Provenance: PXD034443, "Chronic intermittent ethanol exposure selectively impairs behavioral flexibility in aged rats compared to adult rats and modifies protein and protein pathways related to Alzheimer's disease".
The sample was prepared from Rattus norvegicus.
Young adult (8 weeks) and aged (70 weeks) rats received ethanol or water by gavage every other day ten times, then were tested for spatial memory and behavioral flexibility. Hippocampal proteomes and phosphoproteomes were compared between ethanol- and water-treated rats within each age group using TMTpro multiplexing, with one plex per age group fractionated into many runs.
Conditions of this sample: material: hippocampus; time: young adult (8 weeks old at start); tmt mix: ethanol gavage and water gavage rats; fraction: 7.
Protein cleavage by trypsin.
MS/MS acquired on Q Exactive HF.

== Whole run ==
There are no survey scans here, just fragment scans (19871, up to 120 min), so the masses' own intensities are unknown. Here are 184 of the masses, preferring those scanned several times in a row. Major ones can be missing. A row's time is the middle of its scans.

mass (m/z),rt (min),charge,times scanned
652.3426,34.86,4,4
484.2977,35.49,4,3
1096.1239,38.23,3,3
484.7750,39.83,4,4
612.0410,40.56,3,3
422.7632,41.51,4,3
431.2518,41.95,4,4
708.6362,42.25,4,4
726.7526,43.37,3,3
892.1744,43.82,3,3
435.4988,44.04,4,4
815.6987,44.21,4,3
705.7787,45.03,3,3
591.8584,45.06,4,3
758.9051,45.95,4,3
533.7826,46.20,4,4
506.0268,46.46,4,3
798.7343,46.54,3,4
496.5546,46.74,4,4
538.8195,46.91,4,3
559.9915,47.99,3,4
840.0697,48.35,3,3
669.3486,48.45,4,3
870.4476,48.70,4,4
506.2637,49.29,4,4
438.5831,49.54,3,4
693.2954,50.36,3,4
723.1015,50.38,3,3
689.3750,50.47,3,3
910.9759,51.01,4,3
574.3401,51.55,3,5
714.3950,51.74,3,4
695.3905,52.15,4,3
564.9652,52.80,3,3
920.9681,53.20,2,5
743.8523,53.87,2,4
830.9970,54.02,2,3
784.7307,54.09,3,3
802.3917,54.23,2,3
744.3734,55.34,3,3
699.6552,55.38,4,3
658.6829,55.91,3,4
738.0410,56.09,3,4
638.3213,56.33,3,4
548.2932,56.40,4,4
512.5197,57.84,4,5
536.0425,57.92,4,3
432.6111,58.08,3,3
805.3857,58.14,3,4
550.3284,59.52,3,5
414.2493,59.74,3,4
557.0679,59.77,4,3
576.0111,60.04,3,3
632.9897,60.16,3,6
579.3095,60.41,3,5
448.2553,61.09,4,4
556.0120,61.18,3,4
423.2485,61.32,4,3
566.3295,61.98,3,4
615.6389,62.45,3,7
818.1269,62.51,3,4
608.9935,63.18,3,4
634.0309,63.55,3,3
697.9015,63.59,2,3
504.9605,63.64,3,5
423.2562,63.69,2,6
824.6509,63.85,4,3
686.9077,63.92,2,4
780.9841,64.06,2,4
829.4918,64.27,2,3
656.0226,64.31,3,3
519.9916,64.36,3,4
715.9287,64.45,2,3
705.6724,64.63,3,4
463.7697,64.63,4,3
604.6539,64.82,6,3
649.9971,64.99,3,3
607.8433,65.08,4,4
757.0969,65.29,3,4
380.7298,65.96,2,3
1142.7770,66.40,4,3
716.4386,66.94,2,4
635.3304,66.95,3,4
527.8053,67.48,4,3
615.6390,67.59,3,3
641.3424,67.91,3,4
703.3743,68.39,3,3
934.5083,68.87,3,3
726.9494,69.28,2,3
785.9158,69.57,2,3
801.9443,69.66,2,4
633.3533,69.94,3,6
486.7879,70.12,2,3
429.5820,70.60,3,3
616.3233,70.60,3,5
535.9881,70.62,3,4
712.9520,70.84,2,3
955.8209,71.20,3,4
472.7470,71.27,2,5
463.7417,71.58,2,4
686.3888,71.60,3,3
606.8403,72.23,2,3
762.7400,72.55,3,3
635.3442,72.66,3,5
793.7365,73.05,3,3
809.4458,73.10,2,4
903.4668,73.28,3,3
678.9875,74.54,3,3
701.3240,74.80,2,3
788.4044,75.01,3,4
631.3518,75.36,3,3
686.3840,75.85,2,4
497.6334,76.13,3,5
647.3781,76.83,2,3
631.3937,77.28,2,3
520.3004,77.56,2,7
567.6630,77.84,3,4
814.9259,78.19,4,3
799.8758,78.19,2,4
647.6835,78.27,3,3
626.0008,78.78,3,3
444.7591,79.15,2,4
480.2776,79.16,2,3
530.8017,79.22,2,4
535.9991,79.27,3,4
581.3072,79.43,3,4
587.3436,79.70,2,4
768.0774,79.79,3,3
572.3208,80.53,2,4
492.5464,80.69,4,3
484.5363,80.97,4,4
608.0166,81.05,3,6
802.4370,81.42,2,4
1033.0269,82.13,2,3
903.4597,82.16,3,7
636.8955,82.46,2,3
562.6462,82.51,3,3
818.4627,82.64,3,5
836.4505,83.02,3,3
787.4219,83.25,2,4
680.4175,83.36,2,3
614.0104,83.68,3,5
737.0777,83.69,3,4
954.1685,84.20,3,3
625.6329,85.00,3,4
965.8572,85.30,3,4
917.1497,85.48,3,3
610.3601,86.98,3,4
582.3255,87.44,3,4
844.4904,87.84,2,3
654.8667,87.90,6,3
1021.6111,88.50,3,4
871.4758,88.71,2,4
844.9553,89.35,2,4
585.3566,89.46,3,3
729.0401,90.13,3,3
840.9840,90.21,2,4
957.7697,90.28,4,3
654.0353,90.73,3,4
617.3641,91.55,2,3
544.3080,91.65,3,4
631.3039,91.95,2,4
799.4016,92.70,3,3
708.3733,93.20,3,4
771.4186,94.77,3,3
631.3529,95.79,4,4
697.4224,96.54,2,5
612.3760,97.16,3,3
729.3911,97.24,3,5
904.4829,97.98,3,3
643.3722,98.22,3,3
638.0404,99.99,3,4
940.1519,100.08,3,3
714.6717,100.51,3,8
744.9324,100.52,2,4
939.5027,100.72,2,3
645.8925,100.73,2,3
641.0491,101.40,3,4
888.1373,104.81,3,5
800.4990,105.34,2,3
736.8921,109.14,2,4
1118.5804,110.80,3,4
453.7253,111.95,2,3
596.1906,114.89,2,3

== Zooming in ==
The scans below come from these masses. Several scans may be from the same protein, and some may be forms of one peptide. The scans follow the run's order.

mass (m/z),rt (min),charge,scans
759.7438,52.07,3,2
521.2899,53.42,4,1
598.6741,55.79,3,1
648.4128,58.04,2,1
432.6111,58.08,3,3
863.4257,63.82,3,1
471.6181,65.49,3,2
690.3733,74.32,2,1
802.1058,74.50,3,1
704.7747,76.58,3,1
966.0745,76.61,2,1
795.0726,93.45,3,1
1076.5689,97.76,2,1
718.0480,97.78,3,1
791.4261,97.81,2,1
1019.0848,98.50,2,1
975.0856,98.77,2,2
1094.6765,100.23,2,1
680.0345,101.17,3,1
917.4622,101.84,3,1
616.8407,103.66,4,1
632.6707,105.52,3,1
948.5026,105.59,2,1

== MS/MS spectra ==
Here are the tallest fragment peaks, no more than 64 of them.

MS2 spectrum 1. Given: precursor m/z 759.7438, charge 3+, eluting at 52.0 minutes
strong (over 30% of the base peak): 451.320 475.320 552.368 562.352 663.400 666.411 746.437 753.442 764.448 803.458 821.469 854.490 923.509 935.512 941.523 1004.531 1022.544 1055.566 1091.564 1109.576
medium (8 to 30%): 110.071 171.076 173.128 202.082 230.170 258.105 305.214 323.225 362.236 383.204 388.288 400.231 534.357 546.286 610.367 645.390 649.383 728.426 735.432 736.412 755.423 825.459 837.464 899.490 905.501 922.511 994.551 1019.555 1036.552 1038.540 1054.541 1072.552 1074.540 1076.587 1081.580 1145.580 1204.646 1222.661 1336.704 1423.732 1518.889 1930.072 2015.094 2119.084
Matches:
#1 [+304.2071]-GLSTTGNSSLNSTSNTK[+304.2071]: confident
Source protein: Zinc finger RNA-binding protein (Zfr, Q562A2)
Peak identities:
202.082,int(NS)
305.214,whole tag
362.236,b1
451.320,y1
475.320,b2
534.357,a3
552.368,y2
562.352,b3
645.390,b4-H2O
649.383,y3-NH3
663.400,b4
666.411,y3
735.432,y4-H2O
736.412,y4-NH3
746.437,b5-H2O
753.442,y4
764.448,b5
803.458,b6-H2O
821.469,b6
837.464,y5-NH3
854.490,y5
923.509,y6-H2O
935.512,b7
941.523,y6
994.551,a8
1004.531,b8-H2O
1022.544,b8
1038.540,y7-NH3
1055.566,y7
1081.580,a9
1091.564,b9-H2O
1109.576,b9
1204.646,b10-H2O
1222.661,b10
1336.704,b11
1423.732,b12

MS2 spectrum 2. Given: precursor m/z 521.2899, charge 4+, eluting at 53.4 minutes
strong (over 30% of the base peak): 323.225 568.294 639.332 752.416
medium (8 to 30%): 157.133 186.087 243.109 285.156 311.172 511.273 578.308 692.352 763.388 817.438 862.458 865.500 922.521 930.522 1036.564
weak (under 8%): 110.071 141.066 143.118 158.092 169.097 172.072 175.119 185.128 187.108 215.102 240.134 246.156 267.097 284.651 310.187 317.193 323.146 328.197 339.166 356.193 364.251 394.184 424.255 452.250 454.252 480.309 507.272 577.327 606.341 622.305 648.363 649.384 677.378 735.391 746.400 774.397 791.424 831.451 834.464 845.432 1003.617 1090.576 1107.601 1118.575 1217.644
Matches:
#1 [+304.2071]-VDSANALANGLIAGGHAAR: confident
Source protein: Spectrin beta chain, non-erythrocytic 2 (Sptbn2, Q9QWN8)
Peak identities:
110.071,Imm-H
157.133,int(AL-CO)
158.092,y1-NH3
172.072,int(NG)
175.119,y1
185.128,int(AL)
186.087,int(AN)
243.109,int(ANG)
246.156,y2
284.651,y6 2+
285.156,int(NGL)
317.193,y3
323.146,int(AGGH)
356.193,int(LANG)
454.252,y4
511.273,y5
568.294,y6
606.341,b3
622.305,y7-NH3
639.332,y7
649.384,a4
677.378,b4
735.391,y8-NH3
752.416,y8
774.397,b5-NH3
791.424,b5
834.464,a6
845.432,b6-NH3
862.458,b6
865.500,y9
922.521,y10
1036.564,y11
1090.576,y12-NH3
1107.601,y12
1217.644,b10

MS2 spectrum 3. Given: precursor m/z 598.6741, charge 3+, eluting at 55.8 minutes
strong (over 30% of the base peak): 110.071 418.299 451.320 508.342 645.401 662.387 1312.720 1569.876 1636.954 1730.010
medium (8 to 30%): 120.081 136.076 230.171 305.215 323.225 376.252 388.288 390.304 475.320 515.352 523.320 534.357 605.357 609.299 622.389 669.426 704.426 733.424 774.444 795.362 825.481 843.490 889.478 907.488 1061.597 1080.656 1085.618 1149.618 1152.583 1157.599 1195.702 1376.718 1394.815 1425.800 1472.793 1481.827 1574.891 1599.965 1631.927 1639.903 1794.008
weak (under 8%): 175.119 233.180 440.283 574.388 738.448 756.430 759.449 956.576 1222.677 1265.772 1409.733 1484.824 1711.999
Matches:
#1 [+304.2071]-LPM[+15.9949]ASSLEHGK[+304.2071]: confident
Source protein: Spectrin beta chain, non-erythrocytic 2 (Sptbn2, Q9QWN8)
Peak identities:
110.071,Imm-H
305.215,whole tag
390.304,a1
418.299,b1
451.320,y1
508.342,y2
515.352,b2
645.401,y3
662.387,b3
669.426,b4-CH4SO
733.424,b4
756.430,y4-H2O
774.444,y4
843.490,b6-CH4SO
889.478,b6-H2O
907.488,b6
956.576,b7-CH4SO
1061.597,y7
1085.618,b8-CH4SO
1149.618,b8
1222.677,b9-CH4SO
1312.720,y10-CH4SO
1376.718,y10
1794.008,precursor

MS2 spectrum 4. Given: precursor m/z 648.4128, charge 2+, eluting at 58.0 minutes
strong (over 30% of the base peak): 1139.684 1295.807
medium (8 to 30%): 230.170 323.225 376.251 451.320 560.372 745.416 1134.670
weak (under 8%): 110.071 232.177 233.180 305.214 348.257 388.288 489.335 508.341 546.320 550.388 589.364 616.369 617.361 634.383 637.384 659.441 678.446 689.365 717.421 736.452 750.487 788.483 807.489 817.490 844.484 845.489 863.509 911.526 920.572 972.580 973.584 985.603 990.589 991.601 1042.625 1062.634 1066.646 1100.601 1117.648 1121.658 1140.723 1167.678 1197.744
Matches:
#1 [+304.2071]-ALAVEGK[+304.2071]: confident
Source protein: Spectrin beta chain, non-erythrocytic 2 (Sptbn2, Q9QWN8)
Peak identities:
305.214,whole tag
348.257,a1
376.251,b1
451.320,y1
489.335,b2
508.341,y2
560.372,b3
637.384,y3
659.441,b4
736.452,y4
788.483,b5
807.489,y5
920.572,y6

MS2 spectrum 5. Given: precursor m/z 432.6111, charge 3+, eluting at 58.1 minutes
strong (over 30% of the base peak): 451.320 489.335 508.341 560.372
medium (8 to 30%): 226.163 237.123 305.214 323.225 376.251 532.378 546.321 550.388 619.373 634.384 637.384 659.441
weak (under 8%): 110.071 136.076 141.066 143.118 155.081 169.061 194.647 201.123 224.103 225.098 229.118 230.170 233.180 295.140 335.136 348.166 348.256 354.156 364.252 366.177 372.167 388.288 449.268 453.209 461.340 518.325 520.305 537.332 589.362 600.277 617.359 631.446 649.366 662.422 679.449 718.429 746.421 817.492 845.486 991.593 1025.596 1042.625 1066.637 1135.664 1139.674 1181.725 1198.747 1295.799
Same neutral mass as scan 4, at another charge and at about the same time. The peaks in common include that scan's b1, b2, b3, b4, y1, y2 and y3.
Matches:
#1 [+304.2071]-ALAVEGK[+304.2071]: confident
Source protein: Spectrin beta chain, non-erythrocytic 2 (Sptbn2, Q9QWN8)
Peak identities:
201.123,int(VE-CO)
226.163,y1 2+
229.118,int(VE)
305.214,whole tag
348.256,a1
376.251,b1
451.320,y1
461.340,a2
489.335,b2
508.341,y2
532.378,a3
560.372,b3
619.373,y3-H2O
631.446,a4
637.384,y3
659.441,b4

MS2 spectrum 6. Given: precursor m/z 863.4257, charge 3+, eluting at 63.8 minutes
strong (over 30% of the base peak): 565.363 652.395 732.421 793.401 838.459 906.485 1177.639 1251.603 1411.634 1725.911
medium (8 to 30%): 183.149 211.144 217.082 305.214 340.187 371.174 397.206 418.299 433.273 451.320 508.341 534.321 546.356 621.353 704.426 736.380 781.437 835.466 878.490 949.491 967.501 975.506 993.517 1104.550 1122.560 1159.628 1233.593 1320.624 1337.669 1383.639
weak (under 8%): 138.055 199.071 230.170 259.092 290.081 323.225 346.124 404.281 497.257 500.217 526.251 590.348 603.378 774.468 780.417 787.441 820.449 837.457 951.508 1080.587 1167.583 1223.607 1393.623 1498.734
Matches:
#1 [+304.2071]-QTSDGLSEEC[+57.0215]PLEGESGGK[+304.2071]: confident
Source protein: Aftiphilin (Aftph, A0A8I5ZX25)
Peak identities:
183.149,int(PL-CO)
199.071,int(SE-H2O)
211.144,int(PL)
217.082,int(SE)
259.092,int(EE)
290.081,int(EC[+57.0215])
305.214,whole tag
340.187,int(PLE)
346.124,int(SEE)
371.174,int(C[+57.0215]PL)
397.206,int(PLEG)
433.273,b1
451.320,y1
500.217,int(EC[+57.0215]PL)
508.341,y2
526.251,int(PLEGE)
534.321,b2
565.363,y3
621.353,b3
652.395,y4
736.380,b4
781.437,y5
793.401,b5
820.449,y6-H2O
838.459,y6
878.490,a6
906.485,b6
949.491,y7-H2O
967.501,y7
975.506,b7-H2O
993.517,b7
1080.587,y8
1104.550,b8-H2O
1122.560,b8
1159.628,y9-H2O
1177.639,y9
1223.607,a9
1233.593,b9-H2O
1251.603,b9
1337.669,y10
1383.639,a10
1393.623,b10-H2O
1411.634,b10

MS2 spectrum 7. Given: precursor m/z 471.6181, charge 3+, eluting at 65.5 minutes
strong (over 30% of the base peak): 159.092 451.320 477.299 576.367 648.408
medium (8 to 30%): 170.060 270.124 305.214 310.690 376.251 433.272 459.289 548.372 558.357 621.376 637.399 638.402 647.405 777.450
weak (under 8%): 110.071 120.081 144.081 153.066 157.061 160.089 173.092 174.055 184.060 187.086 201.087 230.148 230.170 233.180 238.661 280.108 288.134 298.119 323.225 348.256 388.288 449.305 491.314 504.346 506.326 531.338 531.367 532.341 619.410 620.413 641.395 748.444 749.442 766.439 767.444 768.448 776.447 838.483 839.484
Matches:
#1 [+304.2071]-ATVAEWK[+304.2071]: confident
Source protein: Spectrin beta chain, non-erythrocytic 2 (Sptbn2, Q9QWN8)
Peak identities:
159.092,Imm-W
173.092,int(AE-CO)
201.087,int(AE)
305.214,whole tag
310.690,y2-NH3 2+
348.256,a1
376.251,b1
449.305,a2
451.320,y1
459.289,b2-H2O
477.299,b2
548.372,a3
558.357,b3-H2O
576.367,b3
619.410,a4
637.399,y2
647.405,b4
766.439,y3
776.447,b5

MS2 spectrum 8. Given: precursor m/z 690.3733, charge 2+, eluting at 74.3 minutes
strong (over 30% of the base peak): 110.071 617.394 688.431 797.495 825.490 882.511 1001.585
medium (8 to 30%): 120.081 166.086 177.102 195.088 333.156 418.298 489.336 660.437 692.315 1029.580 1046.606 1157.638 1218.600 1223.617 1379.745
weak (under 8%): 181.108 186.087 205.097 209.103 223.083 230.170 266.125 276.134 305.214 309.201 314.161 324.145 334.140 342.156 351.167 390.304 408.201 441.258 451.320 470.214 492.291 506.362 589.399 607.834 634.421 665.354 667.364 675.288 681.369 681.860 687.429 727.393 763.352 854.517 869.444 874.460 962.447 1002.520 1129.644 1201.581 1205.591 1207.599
Matches:
#1 [+304.2071]-LAQAHGFQGF: confident
Source protein: Spectrin beta chain, non-erythrocytic 2 (Sptbn2, Q9QWN8)
Peak identities:
110.071,Imm-H
120.081,Imm-F
166.086,y1
181.108,int(AH-CO)
186.087,int(QG)
195.088,int(HG)
205.097,y2-H2O
209.103,int(AH)
266.125,int(AHG)
276.134,int(FQ)
305.214,whole tag
333.156,y3-H2O
334.140,y3-NH3
342.156,int(HGF)
351.167,y3
390.304,a1
408.201,int(AQAH)
418.298,b1
470.214,int(HGFQ)
489.336,b2
589.399,a3
607.834,b9 2+
617.394,b3
660.437,a4
675.288,y6-NH3
681.369,precursor-H2O 2+
681.860,precursor-NH3 2+
688.431,b4
692.315,y6
763.352,y7
797.495,a5
825.490,b5
854.517,a6
882.511,b6
962.447,y9
1001.585,a7
1029.580,b7
1129.644,a8
1157.638,b8
1379.745,precursor

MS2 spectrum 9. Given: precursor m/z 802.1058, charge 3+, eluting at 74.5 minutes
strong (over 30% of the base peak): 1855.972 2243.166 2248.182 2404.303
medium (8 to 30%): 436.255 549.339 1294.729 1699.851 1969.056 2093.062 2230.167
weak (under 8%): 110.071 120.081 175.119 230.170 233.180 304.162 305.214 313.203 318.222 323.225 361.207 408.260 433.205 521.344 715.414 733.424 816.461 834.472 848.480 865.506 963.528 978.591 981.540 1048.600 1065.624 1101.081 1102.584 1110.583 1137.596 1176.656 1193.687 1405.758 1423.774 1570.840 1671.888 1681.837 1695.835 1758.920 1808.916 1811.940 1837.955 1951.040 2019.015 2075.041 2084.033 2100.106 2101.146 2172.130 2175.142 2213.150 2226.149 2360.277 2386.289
Matches:
#1 [+304.2071]-MLPSTFETQSIK[+304.2071]EER: confident
Source protein: Mitochondrial proton/calcium exchanger protein (Letm1, Q5XIN6)
Peak identities:
120.081,Imm-F
175.119,y1
304.162,y2
305.214,whole tag
408.260,a1
433.205,y3
436.255,b1
521.344,a2
549.339,b2
715.414,b4-H2O
733.424,b4
816.461,b5-H2O
834.472,b5
848.480,y4-NH3
865.506,y4
963.528,b6-H2O
978.591,y5
981.540,b6
1048.600,y6-NH3
1065.624,y6
1110.583,b7
1176.656,y7-NH3
1193.687,y7
1294.729,y8
1405.758,y9-H2O
1423.774,y9
1570.840,y10
1671.888,y11
1758.920,y12
1837.955,y13-H2O
1855.972,y13
1951.040,y14-H2O
1969.056,y14
2101.146,b13
2213.150,b14-NH3
2404.303,precursor

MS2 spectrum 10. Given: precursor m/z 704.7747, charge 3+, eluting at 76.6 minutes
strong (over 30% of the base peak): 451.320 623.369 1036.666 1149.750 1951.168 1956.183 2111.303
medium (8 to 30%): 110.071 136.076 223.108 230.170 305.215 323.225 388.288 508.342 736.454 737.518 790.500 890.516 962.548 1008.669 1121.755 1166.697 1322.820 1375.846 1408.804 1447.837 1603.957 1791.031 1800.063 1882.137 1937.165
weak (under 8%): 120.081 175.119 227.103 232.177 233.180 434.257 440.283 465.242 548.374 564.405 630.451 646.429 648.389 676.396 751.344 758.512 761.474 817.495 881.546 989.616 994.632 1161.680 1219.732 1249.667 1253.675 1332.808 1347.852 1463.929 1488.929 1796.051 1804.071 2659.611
Matches:
#1 [+304.2071]-ELTLEK[+304.2071]PELK[+304.2071]: probable
Source protein: Spectrin beta chain, non-erythrocytic 2 (Sptbn2, Q9QWN8)
Peak identities:
305.215,whole tag
434.257,b1
451.320,y1
564.405,y2
648.389,b3
761.474,b4
790.500,y4
890.516,b5
1322.820,b6

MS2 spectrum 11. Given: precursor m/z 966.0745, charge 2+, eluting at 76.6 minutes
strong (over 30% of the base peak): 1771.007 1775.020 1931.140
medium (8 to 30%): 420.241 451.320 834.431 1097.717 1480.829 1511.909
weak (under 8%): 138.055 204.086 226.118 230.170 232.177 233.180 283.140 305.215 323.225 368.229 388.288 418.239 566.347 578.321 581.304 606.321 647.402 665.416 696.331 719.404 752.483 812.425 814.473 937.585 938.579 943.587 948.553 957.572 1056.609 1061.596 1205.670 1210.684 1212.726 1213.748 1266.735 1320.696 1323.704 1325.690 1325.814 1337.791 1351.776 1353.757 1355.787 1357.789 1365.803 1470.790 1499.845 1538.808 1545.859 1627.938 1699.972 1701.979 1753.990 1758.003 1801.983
Matches:
#1 [+304.2071]-DWLDK[+304.2071]VDK[+304.2071]: confident
Source protein: Spectrin beta chain, non-erythrocytic 2 (Sptbn2, Q9QWN8)
Peak identities:
305.215,whole tag
420.241,b1
451.320,y1
566.347,y2
578.321,a2
606.321,b2
647.402,y3-H2O
665.416,y3
719.404,b3
834.431,b4
1097.717,y4
1266.735,b5
1365.803,b6
1480.829,b7
1511.909,y7
1931.140,precursor

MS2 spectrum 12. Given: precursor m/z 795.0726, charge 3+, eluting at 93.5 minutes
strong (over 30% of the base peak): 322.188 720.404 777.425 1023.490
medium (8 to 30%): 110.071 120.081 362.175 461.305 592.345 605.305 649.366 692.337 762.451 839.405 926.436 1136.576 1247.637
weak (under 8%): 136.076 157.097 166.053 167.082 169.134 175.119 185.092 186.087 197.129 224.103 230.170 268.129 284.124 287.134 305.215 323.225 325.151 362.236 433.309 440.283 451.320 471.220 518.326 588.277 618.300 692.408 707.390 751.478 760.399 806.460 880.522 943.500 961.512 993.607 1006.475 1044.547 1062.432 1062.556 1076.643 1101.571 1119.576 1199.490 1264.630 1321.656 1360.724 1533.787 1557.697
Matches:
#1 [+304.2071]-GVMQGPSTGQLPSFSPADFR: confident
Source protein: Aftiphilin (Aftph, A0A8I5ZX25)
Peak identities:
120.081,Imm-F
157.097,int(PS-CO)
167.082,int(PS-H2O)
175.119,y1
185.092,int(PS)
186.087,int(QG)
284.124,int(PAD)
287.134,int(TGQ)
305.215,whole tag
322.188,y2
362.236,b1
433.309,a2
461.305,b2
471.220,int(PSTGQ)
588.277,y5-NH3
592.345,b3
605.305,y5
692.337,y6
692.408,a4
720.404,b4
760.399,b5-NH3
777.425,b5
839.405,y7
926.436,y8
943.500,b7-H2O
961.512,b7
1023.490,y9
1044.547,b8-H2O
1062.556,b8
1101.571,b9-H2O
1119.576,b9
1136.576,y10
1247.637,b10
1264.630,y11
1321.656,y12
1360.724,b11

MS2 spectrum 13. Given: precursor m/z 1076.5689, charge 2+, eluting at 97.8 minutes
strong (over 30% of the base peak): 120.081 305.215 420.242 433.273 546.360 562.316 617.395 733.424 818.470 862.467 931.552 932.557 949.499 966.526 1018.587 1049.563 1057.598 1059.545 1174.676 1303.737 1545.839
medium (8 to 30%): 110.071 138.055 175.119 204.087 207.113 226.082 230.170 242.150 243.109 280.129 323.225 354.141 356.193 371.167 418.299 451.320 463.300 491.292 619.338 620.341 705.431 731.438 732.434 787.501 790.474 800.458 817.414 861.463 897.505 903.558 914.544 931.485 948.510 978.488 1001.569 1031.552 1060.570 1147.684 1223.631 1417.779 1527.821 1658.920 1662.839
Matches:
#1 [+304.2071]-QLANSLSGVQNQLQSFN: confident
Source protein: Spectrin beta chain, non-erythrocytic 2 (Sptbn2, Q9QWN8)
Peak identities:
120.081,Imm-F
280.129,y2
305.215,whole tag
356.193,int(NQL)
371.167,int(QNQ)
433.273,b1
546.360,b2
617.395,b3
731.438,b4
790.474,a5
800.458,b5-H2O
818.470,b5
903.558,a6
931.552,b6
1001.569,b7-NH3
1018.587,b7
1057.598,b8-H2O
1174.676,b9
1527.821,b12-NH3

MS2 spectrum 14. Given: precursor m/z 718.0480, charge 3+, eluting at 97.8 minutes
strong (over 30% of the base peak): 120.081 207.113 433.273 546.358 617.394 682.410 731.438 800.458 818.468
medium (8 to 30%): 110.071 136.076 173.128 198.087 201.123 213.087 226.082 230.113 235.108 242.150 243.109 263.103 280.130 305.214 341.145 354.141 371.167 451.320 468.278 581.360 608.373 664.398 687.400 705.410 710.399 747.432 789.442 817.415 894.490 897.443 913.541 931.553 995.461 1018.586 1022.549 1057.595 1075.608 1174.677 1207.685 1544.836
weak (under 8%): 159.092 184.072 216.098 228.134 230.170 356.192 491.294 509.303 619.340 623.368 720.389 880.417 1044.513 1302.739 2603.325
The same neutral mass as scan 13, in a different charge state and at about the same time. Shared peaks include scan 13's b2, b3, b4, b5, b6, b7, b9 and y2.
Matches:
#1 [+304.2071]-QLANSLSGVQNQLQSFN: confident
Source protein: Spectrin beta chain, non-erythrocytic 2 (Sptbn2, Q9QWN8)
Peak identities:
120.081,Imm-F
173.128,int(SL-CO)
198.087,int(QS-H2O)
201.123,int(SL)
207.113,int(SF-CO)
216.098,int(QS)
228.134,int(VQ)
235.108,int(SF)
242.150,int(QL)
243.109,int(QN)
263.103,y2-NH3
280.130,y2
305.214,whole tag
356.192,int(NQL)
371.167,int(QNQ)
433.273,b1
546.358,b2
617.394,b3
731.438,b4
800.458,b5-H2O
818.468,b5
913.541,b6-H2O
931.553,b6
1018.586,b7
1057.595,b8-H2O
1075.608,b8
1174.677,b9
1302.739,b10
1544.836,b12

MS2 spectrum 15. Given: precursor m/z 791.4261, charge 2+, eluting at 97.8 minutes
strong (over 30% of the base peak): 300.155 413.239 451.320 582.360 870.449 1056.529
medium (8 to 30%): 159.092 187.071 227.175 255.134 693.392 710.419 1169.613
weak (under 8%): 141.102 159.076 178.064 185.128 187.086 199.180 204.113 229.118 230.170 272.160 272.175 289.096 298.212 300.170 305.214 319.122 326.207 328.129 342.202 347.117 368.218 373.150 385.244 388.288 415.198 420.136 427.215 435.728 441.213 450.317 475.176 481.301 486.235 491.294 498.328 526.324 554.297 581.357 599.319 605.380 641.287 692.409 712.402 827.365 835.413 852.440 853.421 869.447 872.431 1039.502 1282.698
Matches:
#1 DALLLWC[+57.0215]QMK[+304.2071]: confident
Source protein: Spectrin beta chain, non-erythrocytic 2 (Sptbn2, Q9QWN8)
Peak identities:
159.076,a2
159.092,Imm-W
185.128,int(AL)
187.071,b2
199.180,int(LL-CO)
227.175,int(LL)
272.160,a3
272.175,int(LW-CO)
289.096,int(C[+57.0215]Q)
298.212,int(ALL)
300.155,b3
300.170,int(LW)
305.214,whole tag
319.122,int(WC[+57.0215]-CO)
347.117,int(WC[+57.0215])
385.244,a4
413.239,b4
420.136,int(C[+57.0215]QM)
451.320,y1
475.176,int(WC[+57.0215]Q)
498.328,a5
526.324,b5
582.360,y2
692.409,y3-H2O
693.392,y3-NH3
710.419,y3
712.402,b6
852.440,y4-H2O
853.421,y4-NH3
870.449,y4
872.431,b7
1039.502,y5-NH3
1056.529,y5
1169.613,y6
1282.698,y7

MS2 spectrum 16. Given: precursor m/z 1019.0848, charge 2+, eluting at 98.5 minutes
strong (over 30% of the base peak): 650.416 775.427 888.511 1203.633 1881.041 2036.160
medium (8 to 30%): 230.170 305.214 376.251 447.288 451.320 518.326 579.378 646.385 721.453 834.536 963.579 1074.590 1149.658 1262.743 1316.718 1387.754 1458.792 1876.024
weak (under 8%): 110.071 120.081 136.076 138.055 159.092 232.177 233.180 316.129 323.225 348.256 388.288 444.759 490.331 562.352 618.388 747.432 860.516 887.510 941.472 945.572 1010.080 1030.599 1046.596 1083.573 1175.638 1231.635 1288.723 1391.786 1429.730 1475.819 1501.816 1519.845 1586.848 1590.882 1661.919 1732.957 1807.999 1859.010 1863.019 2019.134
Matches:
#1 [+304.2071]-AAAQELWELAAQK[+304.2071]: confident
Source protein: Biliverdin reductase A (Blvra, P46844)
Peak identities:
159.092,Imm-W
305.214,whole tag
316.129,int(WE)
348.256,a1
376.251,b1
447.288,b2
451.320,y1
490.331,a3
518.326,b3
562.352,y2-NH3
579.378,y2
618.388,a4
646.385,b4
650.416,y3
721.453,y4
747.432,a5
775.427,b5
834.536,y5
860.516,a6
888.511,b6
945.572,y6-H2O
963.579,y6
1010.080,precursor-H2O 2+
1046.596,a7
1074.590,b7
1149.658,y7
1175.638,a8
1203.633,b8
1262.743,y8
1288.723,a9
1316.718,b9
1387.754,b10
1391.786,y9
1458.792,b11
1519.845,y10
1586.848,b12
1590.882,y11
1661.919,y12

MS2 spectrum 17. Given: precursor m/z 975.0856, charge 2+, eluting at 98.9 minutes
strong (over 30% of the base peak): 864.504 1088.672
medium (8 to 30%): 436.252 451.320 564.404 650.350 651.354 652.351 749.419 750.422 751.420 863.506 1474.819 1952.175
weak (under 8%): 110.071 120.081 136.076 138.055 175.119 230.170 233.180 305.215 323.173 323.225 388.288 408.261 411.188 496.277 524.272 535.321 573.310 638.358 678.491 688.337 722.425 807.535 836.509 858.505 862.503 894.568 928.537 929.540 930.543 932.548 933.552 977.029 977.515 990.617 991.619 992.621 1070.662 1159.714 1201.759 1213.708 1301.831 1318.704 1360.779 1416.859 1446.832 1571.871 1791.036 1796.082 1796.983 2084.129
Matches:
#1 [+304.2071]-MVDVIPPSEILK[+304.2071]: confident
Source protein: Mitochondrial proton/calcium exchanger protein (Letm1, Q5XIN6)
Peak identities:
305.215,whole tag
408.261,a1
436.252,b1
451.320,y1
535.321,b2
564.404,y2
650.350,b3
749.419,b4
862.503,b5
990.617,y6

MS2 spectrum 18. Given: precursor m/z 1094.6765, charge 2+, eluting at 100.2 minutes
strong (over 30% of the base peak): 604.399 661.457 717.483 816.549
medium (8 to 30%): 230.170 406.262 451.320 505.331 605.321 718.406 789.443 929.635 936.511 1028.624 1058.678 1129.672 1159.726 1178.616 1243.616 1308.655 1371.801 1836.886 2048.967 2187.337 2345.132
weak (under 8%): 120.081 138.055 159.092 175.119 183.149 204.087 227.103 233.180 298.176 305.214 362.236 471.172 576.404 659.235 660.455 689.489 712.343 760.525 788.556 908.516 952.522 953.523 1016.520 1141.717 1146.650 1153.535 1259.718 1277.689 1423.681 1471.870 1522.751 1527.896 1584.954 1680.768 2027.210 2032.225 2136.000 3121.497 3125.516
Matches:
#1 [+304.2071]-TVVIVIETPDGVPIK[+304.2071]: confident
Source protein: Complement C3 (C3, P01026)
Peak identities:
305.214,whole tag
406.262,b1
451.320,y1
505.331,b2
576.404,a3
604.399,b3
661.457,y3
689.489,a4
717.483,b4
760.525,y4
788.556,a5
816.549,b5
929.635,b6
1058.678,b7
1141.717,b8-H2O
1159.726,b8
1259.718,y9
1371.801,b10
1471.870,y11
1527.896,b12
1584.954,y12

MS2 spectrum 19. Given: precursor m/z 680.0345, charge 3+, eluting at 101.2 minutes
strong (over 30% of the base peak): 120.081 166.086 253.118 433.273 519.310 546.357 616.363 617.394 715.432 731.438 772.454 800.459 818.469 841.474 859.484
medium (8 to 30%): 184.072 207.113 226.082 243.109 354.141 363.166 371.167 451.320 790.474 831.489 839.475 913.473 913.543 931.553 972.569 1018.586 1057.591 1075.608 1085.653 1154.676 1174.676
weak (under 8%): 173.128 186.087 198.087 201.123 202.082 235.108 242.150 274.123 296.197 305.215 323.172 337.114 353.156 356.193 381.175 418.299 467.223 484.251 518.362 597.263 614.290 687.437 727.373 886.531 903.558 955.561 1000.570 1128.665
Compared with scan 14, the neutral mass is about 114.04 Da lighter. Shared peaks include scan 14's b2, b3, b4, b5, b6, b7, b8 and b9. Shifted by that mass: that scan's y2 to 166.086 (y1 here).
Matches:
#1 [+304.2071]-QLANSLSGVQNQLQSF: confident
Source protein: Spectrin beta chain, non-erythrocytic 2 (Sptbn2, Q9QWN8)
Peak identities:
120.081,Imm-F
166.086,y1
173.128,int(SL-CO)
184.072,int(NS-H2O)
186.087,int(AN)
201.123,int(SL)
202.082,int(NS)
235.108,y2-H2O
242.150,int(QL)
243.109,int(QN)
253.118,y2
305.215,whole tag
356.193,int(NQL)
363.166,y3-H2O
371.167,int(QNQ)
381.175,y3
433.273,b1
484.251,int(QNQL)
518.362,a2
546.357,b2
617.394,b3
731.438,b4
790.474,a5
800.459,b5-H2O
818.469,b5
903.558,a6
913.543,b6-H2O
931.553,b6
1000.570,b7-H2O
1018.586,b7
1057.591,b8-H2O
1075.608,b8
1174.676,b9

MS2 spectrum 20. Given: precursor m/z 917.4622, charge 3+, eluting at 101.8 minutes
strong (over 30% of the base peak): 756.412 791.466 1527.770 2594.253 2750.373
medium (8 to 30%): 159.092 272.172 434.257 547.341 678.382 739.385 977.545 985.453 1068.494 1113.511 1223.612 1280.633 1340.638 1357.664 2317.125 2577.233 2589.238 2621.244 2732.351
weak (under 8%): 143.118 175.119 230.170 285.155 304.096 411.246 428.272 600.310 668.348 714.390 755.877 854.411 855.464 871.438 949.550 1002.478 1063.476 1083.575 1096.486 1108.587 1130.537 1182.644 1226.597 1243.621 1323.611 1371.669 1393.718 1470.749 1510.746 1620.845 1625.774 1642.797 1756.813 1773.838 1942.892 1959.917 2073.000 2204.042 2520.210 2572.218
Matches:
#1 [+304.2071]-ELMLWMDGINLQMDAQERPR: confident
Source protein: Spectrin beta chain, non-erythrocytic 2 (Sptbn2, Q9QWN8)
Peak identities:
159.092,Imm-W
175.119,y1
272.172,y2
285.155,int(GIN)
304.096,int(MDG)
411.246,y3-NH3
428.272,y3
434.257,b1
547.341,b2
668.348,y5-NH3
678.382,b3
739.385,y6-NH3
755.877,y13-NH3 2+
756.412,y6
791.466,b4
854.411,y7-NH3
871.438,y7
949.550,a5
977.545,b5
985.453,y8-NH3
1002.478,y8
1108.587,b6
1113.511,y9-NH3
1130.537,y9
1223.612,b7
1226.597,y10-NH3
1243.621,y10
1280.633,b8
1340.638,y11-NH3
1357.664,y11
1393.718,b9
1470.749,y12
1510.746,y13-NH3
1527.770,y13
1620.845,b11
1625.774,y14-NH3
1642.797,y14
1756.813,y15-NH3
1773.838,y15
1942.892,y16-NH3
1959.917,y16
2073.000,y17
2204.042,y18
2317.125,y19
2750.373,precursor

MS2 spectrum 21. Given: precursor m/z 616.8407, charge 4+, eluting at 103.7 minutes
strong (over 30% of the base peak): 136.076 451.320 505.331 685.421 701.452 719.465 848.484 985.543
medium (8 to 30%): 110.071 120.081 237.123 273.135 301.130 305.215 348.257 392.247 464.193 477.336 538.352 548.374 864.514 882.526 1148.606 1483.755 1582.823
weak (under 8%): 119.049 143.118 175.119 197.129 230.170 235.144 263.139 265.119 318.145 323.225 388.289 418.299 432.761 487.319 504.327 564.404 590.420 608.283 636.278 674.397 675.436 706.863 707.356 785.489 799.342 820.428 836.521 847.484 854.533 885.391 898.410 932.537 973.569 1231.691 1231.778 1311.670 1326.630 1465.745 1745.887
Matches:
#1 [+304.2071]-SIITYVATYYHYFSK[+304.2071]: confident
Source protein: Spectrin beta chain, non-erythrocytic 2 (Sptbn2, Q9QWN8)
Peak identities:
110.071,Imm-H
120.081,Imm-F
136.076,Imm-Y
235.144,int(YV-CO)
237.123,int(TY-CO)
263.139,int(YV)
265.119,int(TY)
273.135,int(YH-CO)
301.130,int(YH)
305.215,whole tag
392.247,b1
451.320,y1
464.193,int(YYH)
477.336,a2
487.319,b2-H2O
505.331,b2
538.352,y2
590.420,a3
685.421,y3
701.452,b4-H2O
706.863,y8 2+
719.465,b4
848.484,y4
854.533,a5
864.514,b5-H2O
882.526,b5
985.543,y5
1148.606,y6
1311.670,y7
1465.745,y9-H2O
1483.755,y9
1582.823,y10
1745.887,y11

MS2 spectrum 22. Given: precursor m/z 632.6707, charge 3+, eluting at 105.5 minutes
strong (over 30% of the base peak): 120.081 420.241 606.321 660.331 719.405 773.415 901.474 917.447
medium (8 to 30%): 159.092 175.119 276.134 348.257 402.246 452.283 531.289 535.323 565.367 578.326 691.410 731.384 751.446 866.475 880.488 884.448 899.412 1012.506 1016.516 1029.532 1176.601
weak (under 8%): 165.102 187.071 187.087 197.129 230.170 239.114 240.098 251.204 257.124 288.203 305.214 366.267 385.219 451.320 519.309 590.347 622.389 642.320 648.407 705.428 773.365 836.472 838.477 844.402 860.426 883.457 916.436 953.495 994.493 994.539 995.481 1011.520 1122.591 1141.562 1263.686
Matches:
#1 [+304.2071]-FLWEVGEAEAWVR: confident
Source protein: Spectrin beta chain, non-erythrocytic 2 (Sptbn2, Q9QWN8)
Peak identities:
120.081,Imm-F
159.092,Imm-W
175.119,y1
305.214,whole tag
452.283,b1
565.367,b2
731.384,y6
751.446,b3
860.426,y7
880.488,b4
917.447,y8
1016.516,y9
Probable co-eluting peptide: [+304.2071]-DWLFQQIEENLR/3 at m/z 632.34, with y2 288.203, y3 402.246, y4 531.289, b2 606.321, y5 660.331, b3 719.405, y6 773.415, b4 866.475, y7 901.474, y8 1029.532, b6 1122.591, y9 1176.601

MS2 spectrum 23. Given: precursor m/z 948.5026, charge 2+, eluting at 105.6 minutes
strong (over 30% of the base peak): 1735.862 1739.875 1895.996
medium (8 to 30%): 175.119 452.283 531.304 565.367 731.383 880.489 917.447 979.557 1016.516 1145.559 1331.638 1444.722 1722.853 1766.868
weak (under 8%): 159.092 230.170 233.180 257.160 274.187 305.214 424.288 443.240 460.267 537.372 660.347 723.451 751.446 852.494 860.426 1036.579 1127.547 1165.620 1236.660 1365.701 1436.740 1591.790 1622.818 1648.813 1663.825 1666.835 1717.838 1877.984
The same neutral mass as scan 22, in a different charge state and at about the same time. The peaks in common include that scan's b2, b3, b4, y1, y6, y7, y8 and y9.
Matches:
#1 [+304.2071]-FLWEVGEAEAWVR: confident
Source protein: Spectrin beta chain, non-erythrocytic 2 (Sptbn2, Q9QWN8)
Peak identities:
159.092,Imm-W
175.119,y1
257.160,y2-NH3
274.187,y2
305.214,whole tag
424.288,a1
443.240,y3-NH3
452.283,b1
460.267,y3
531.304,y4
537.372,a2
565.367,b2
660.347,y5
723.451,a3
731.383,y6
751.446,b3
852.494,a4
860.426,y7
880.489,b4
917.447,y8
979.557,b5
1016.516,y9
1036.579,b6
1127.547,y10-H2O
1145.559,y10
1165.620,b7
1236.660,b8
1331.638,y11
1365.701,b9
1436.740,b10
1444.722,y12
1622.818,b11
1895.996,precursor

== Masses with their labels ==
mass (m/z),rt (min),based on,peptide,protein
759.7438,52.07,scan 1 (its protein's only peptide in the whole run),[+304.2071]-GLSTTGNSSLNSTSNTK[+304.2071],Zfr (rests on one peptide)
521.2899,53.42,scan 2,[+304.2071]-VDSANALANGLIAGGHAAR,Sptbn2
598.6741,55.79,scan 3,[+304.2071]-LPM[+15.9949]ASSLEHGK[+304.2071],Sptbn2
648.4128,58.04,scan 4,[+304.2071]-ALAVEGK[+304.2071],Sptbn2
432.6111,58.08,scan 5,[+304.2071]-ALAVEGK[+304.2071],Sptbn2
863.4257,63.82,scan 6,[+304.2071]-QTSDGLSEEC[+57.0215]PLEGESGGK[+304.2071],Aftph
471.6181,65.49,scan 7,[+304.2071]-ATVAEWK[+304.2071],Sptbn2
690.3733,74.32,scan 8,[+304.2071]-LAQAHGFQGF,Sptbn2
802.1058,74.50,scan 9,[+304.2071]-MLPSTFETQSIK[+304.2071]EER,Letm1
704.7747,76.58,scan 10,[+304.2071]-ELTLEK[+304.2071]PELK[+304.2071],Sptbn2
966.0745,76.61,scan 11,[+304.2071]-DWLDK[+304.2071]VDK[+304.2071],Sptbn2
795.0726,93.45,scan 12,[+304.2071]-GVMQGPSTGQLPSFSPADFR,Aftph
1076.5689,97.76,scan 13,[+304.2071]-QLANSLSGVQNQLQSFN,Sptbn2
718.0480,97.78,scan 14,[+304.2071]-QLANSLSGVQNQLQSFN,Sptbn2
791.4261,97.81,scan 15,DALLLWC[+57.0215]QMK[+304.2071],Sptbn2
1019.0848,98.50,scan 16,[+304.2071]-AAAQELWELAAQK[+304.2071],Blvra
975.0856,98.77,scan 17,[+304.2071]-MVDVIPPSEILK[+304.2071],Letm1
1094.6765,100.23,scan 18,[+304.2071]-TVVIVIETPDGVPIK[+304.2071],C3
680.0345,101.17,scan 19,[+304.2071]-QLANSLSGVQNQLQSF,Sptbn2
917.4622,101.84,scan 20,[+304.2071]-ELMLWMDGINLQMDAQERPR,Sptbn2
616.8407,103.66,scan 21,[+304.2071]-SIITYVATYYHYFSK[+304.2071],Sptbn2
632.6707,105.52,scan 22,[+304.2071]-FLWEVGEAEAWVR,Sptbn2
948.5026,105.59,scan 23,[+304.2071]-FLWEVGEAEAWVR,Sptbn2

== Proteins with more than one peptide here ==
- Scans 2, 3, 4, 5, 7, 8, 10, 11, 13, 14, 15, 19, 20, 21, 22 and 23: 13 peptides of Spectrin beta chain, non-erythrocytic 2 (Sptbn2, Q9QWN8). These scans cover residues 180-189, 268-282, 285-291, 332-348, 646-658, 1168-1177, 1331-1338, 1342-1351, 1508-1518, 1751-1776 and 1918-1937 of its 2388 residues.
- Scans 6 and 12: 2 peptides of Aftiphilin (Aftph, A0A8I5ZX25). These scans cover residues 137-156 and 501-519 of its 962 residues.
- Scans 9 and 17: 2 peptides of Mitochondrial proton/calcium exchanger protein (Letm1, Q5XIN6). These scans cover residues 234-248 and 514-525 of its 739 residues.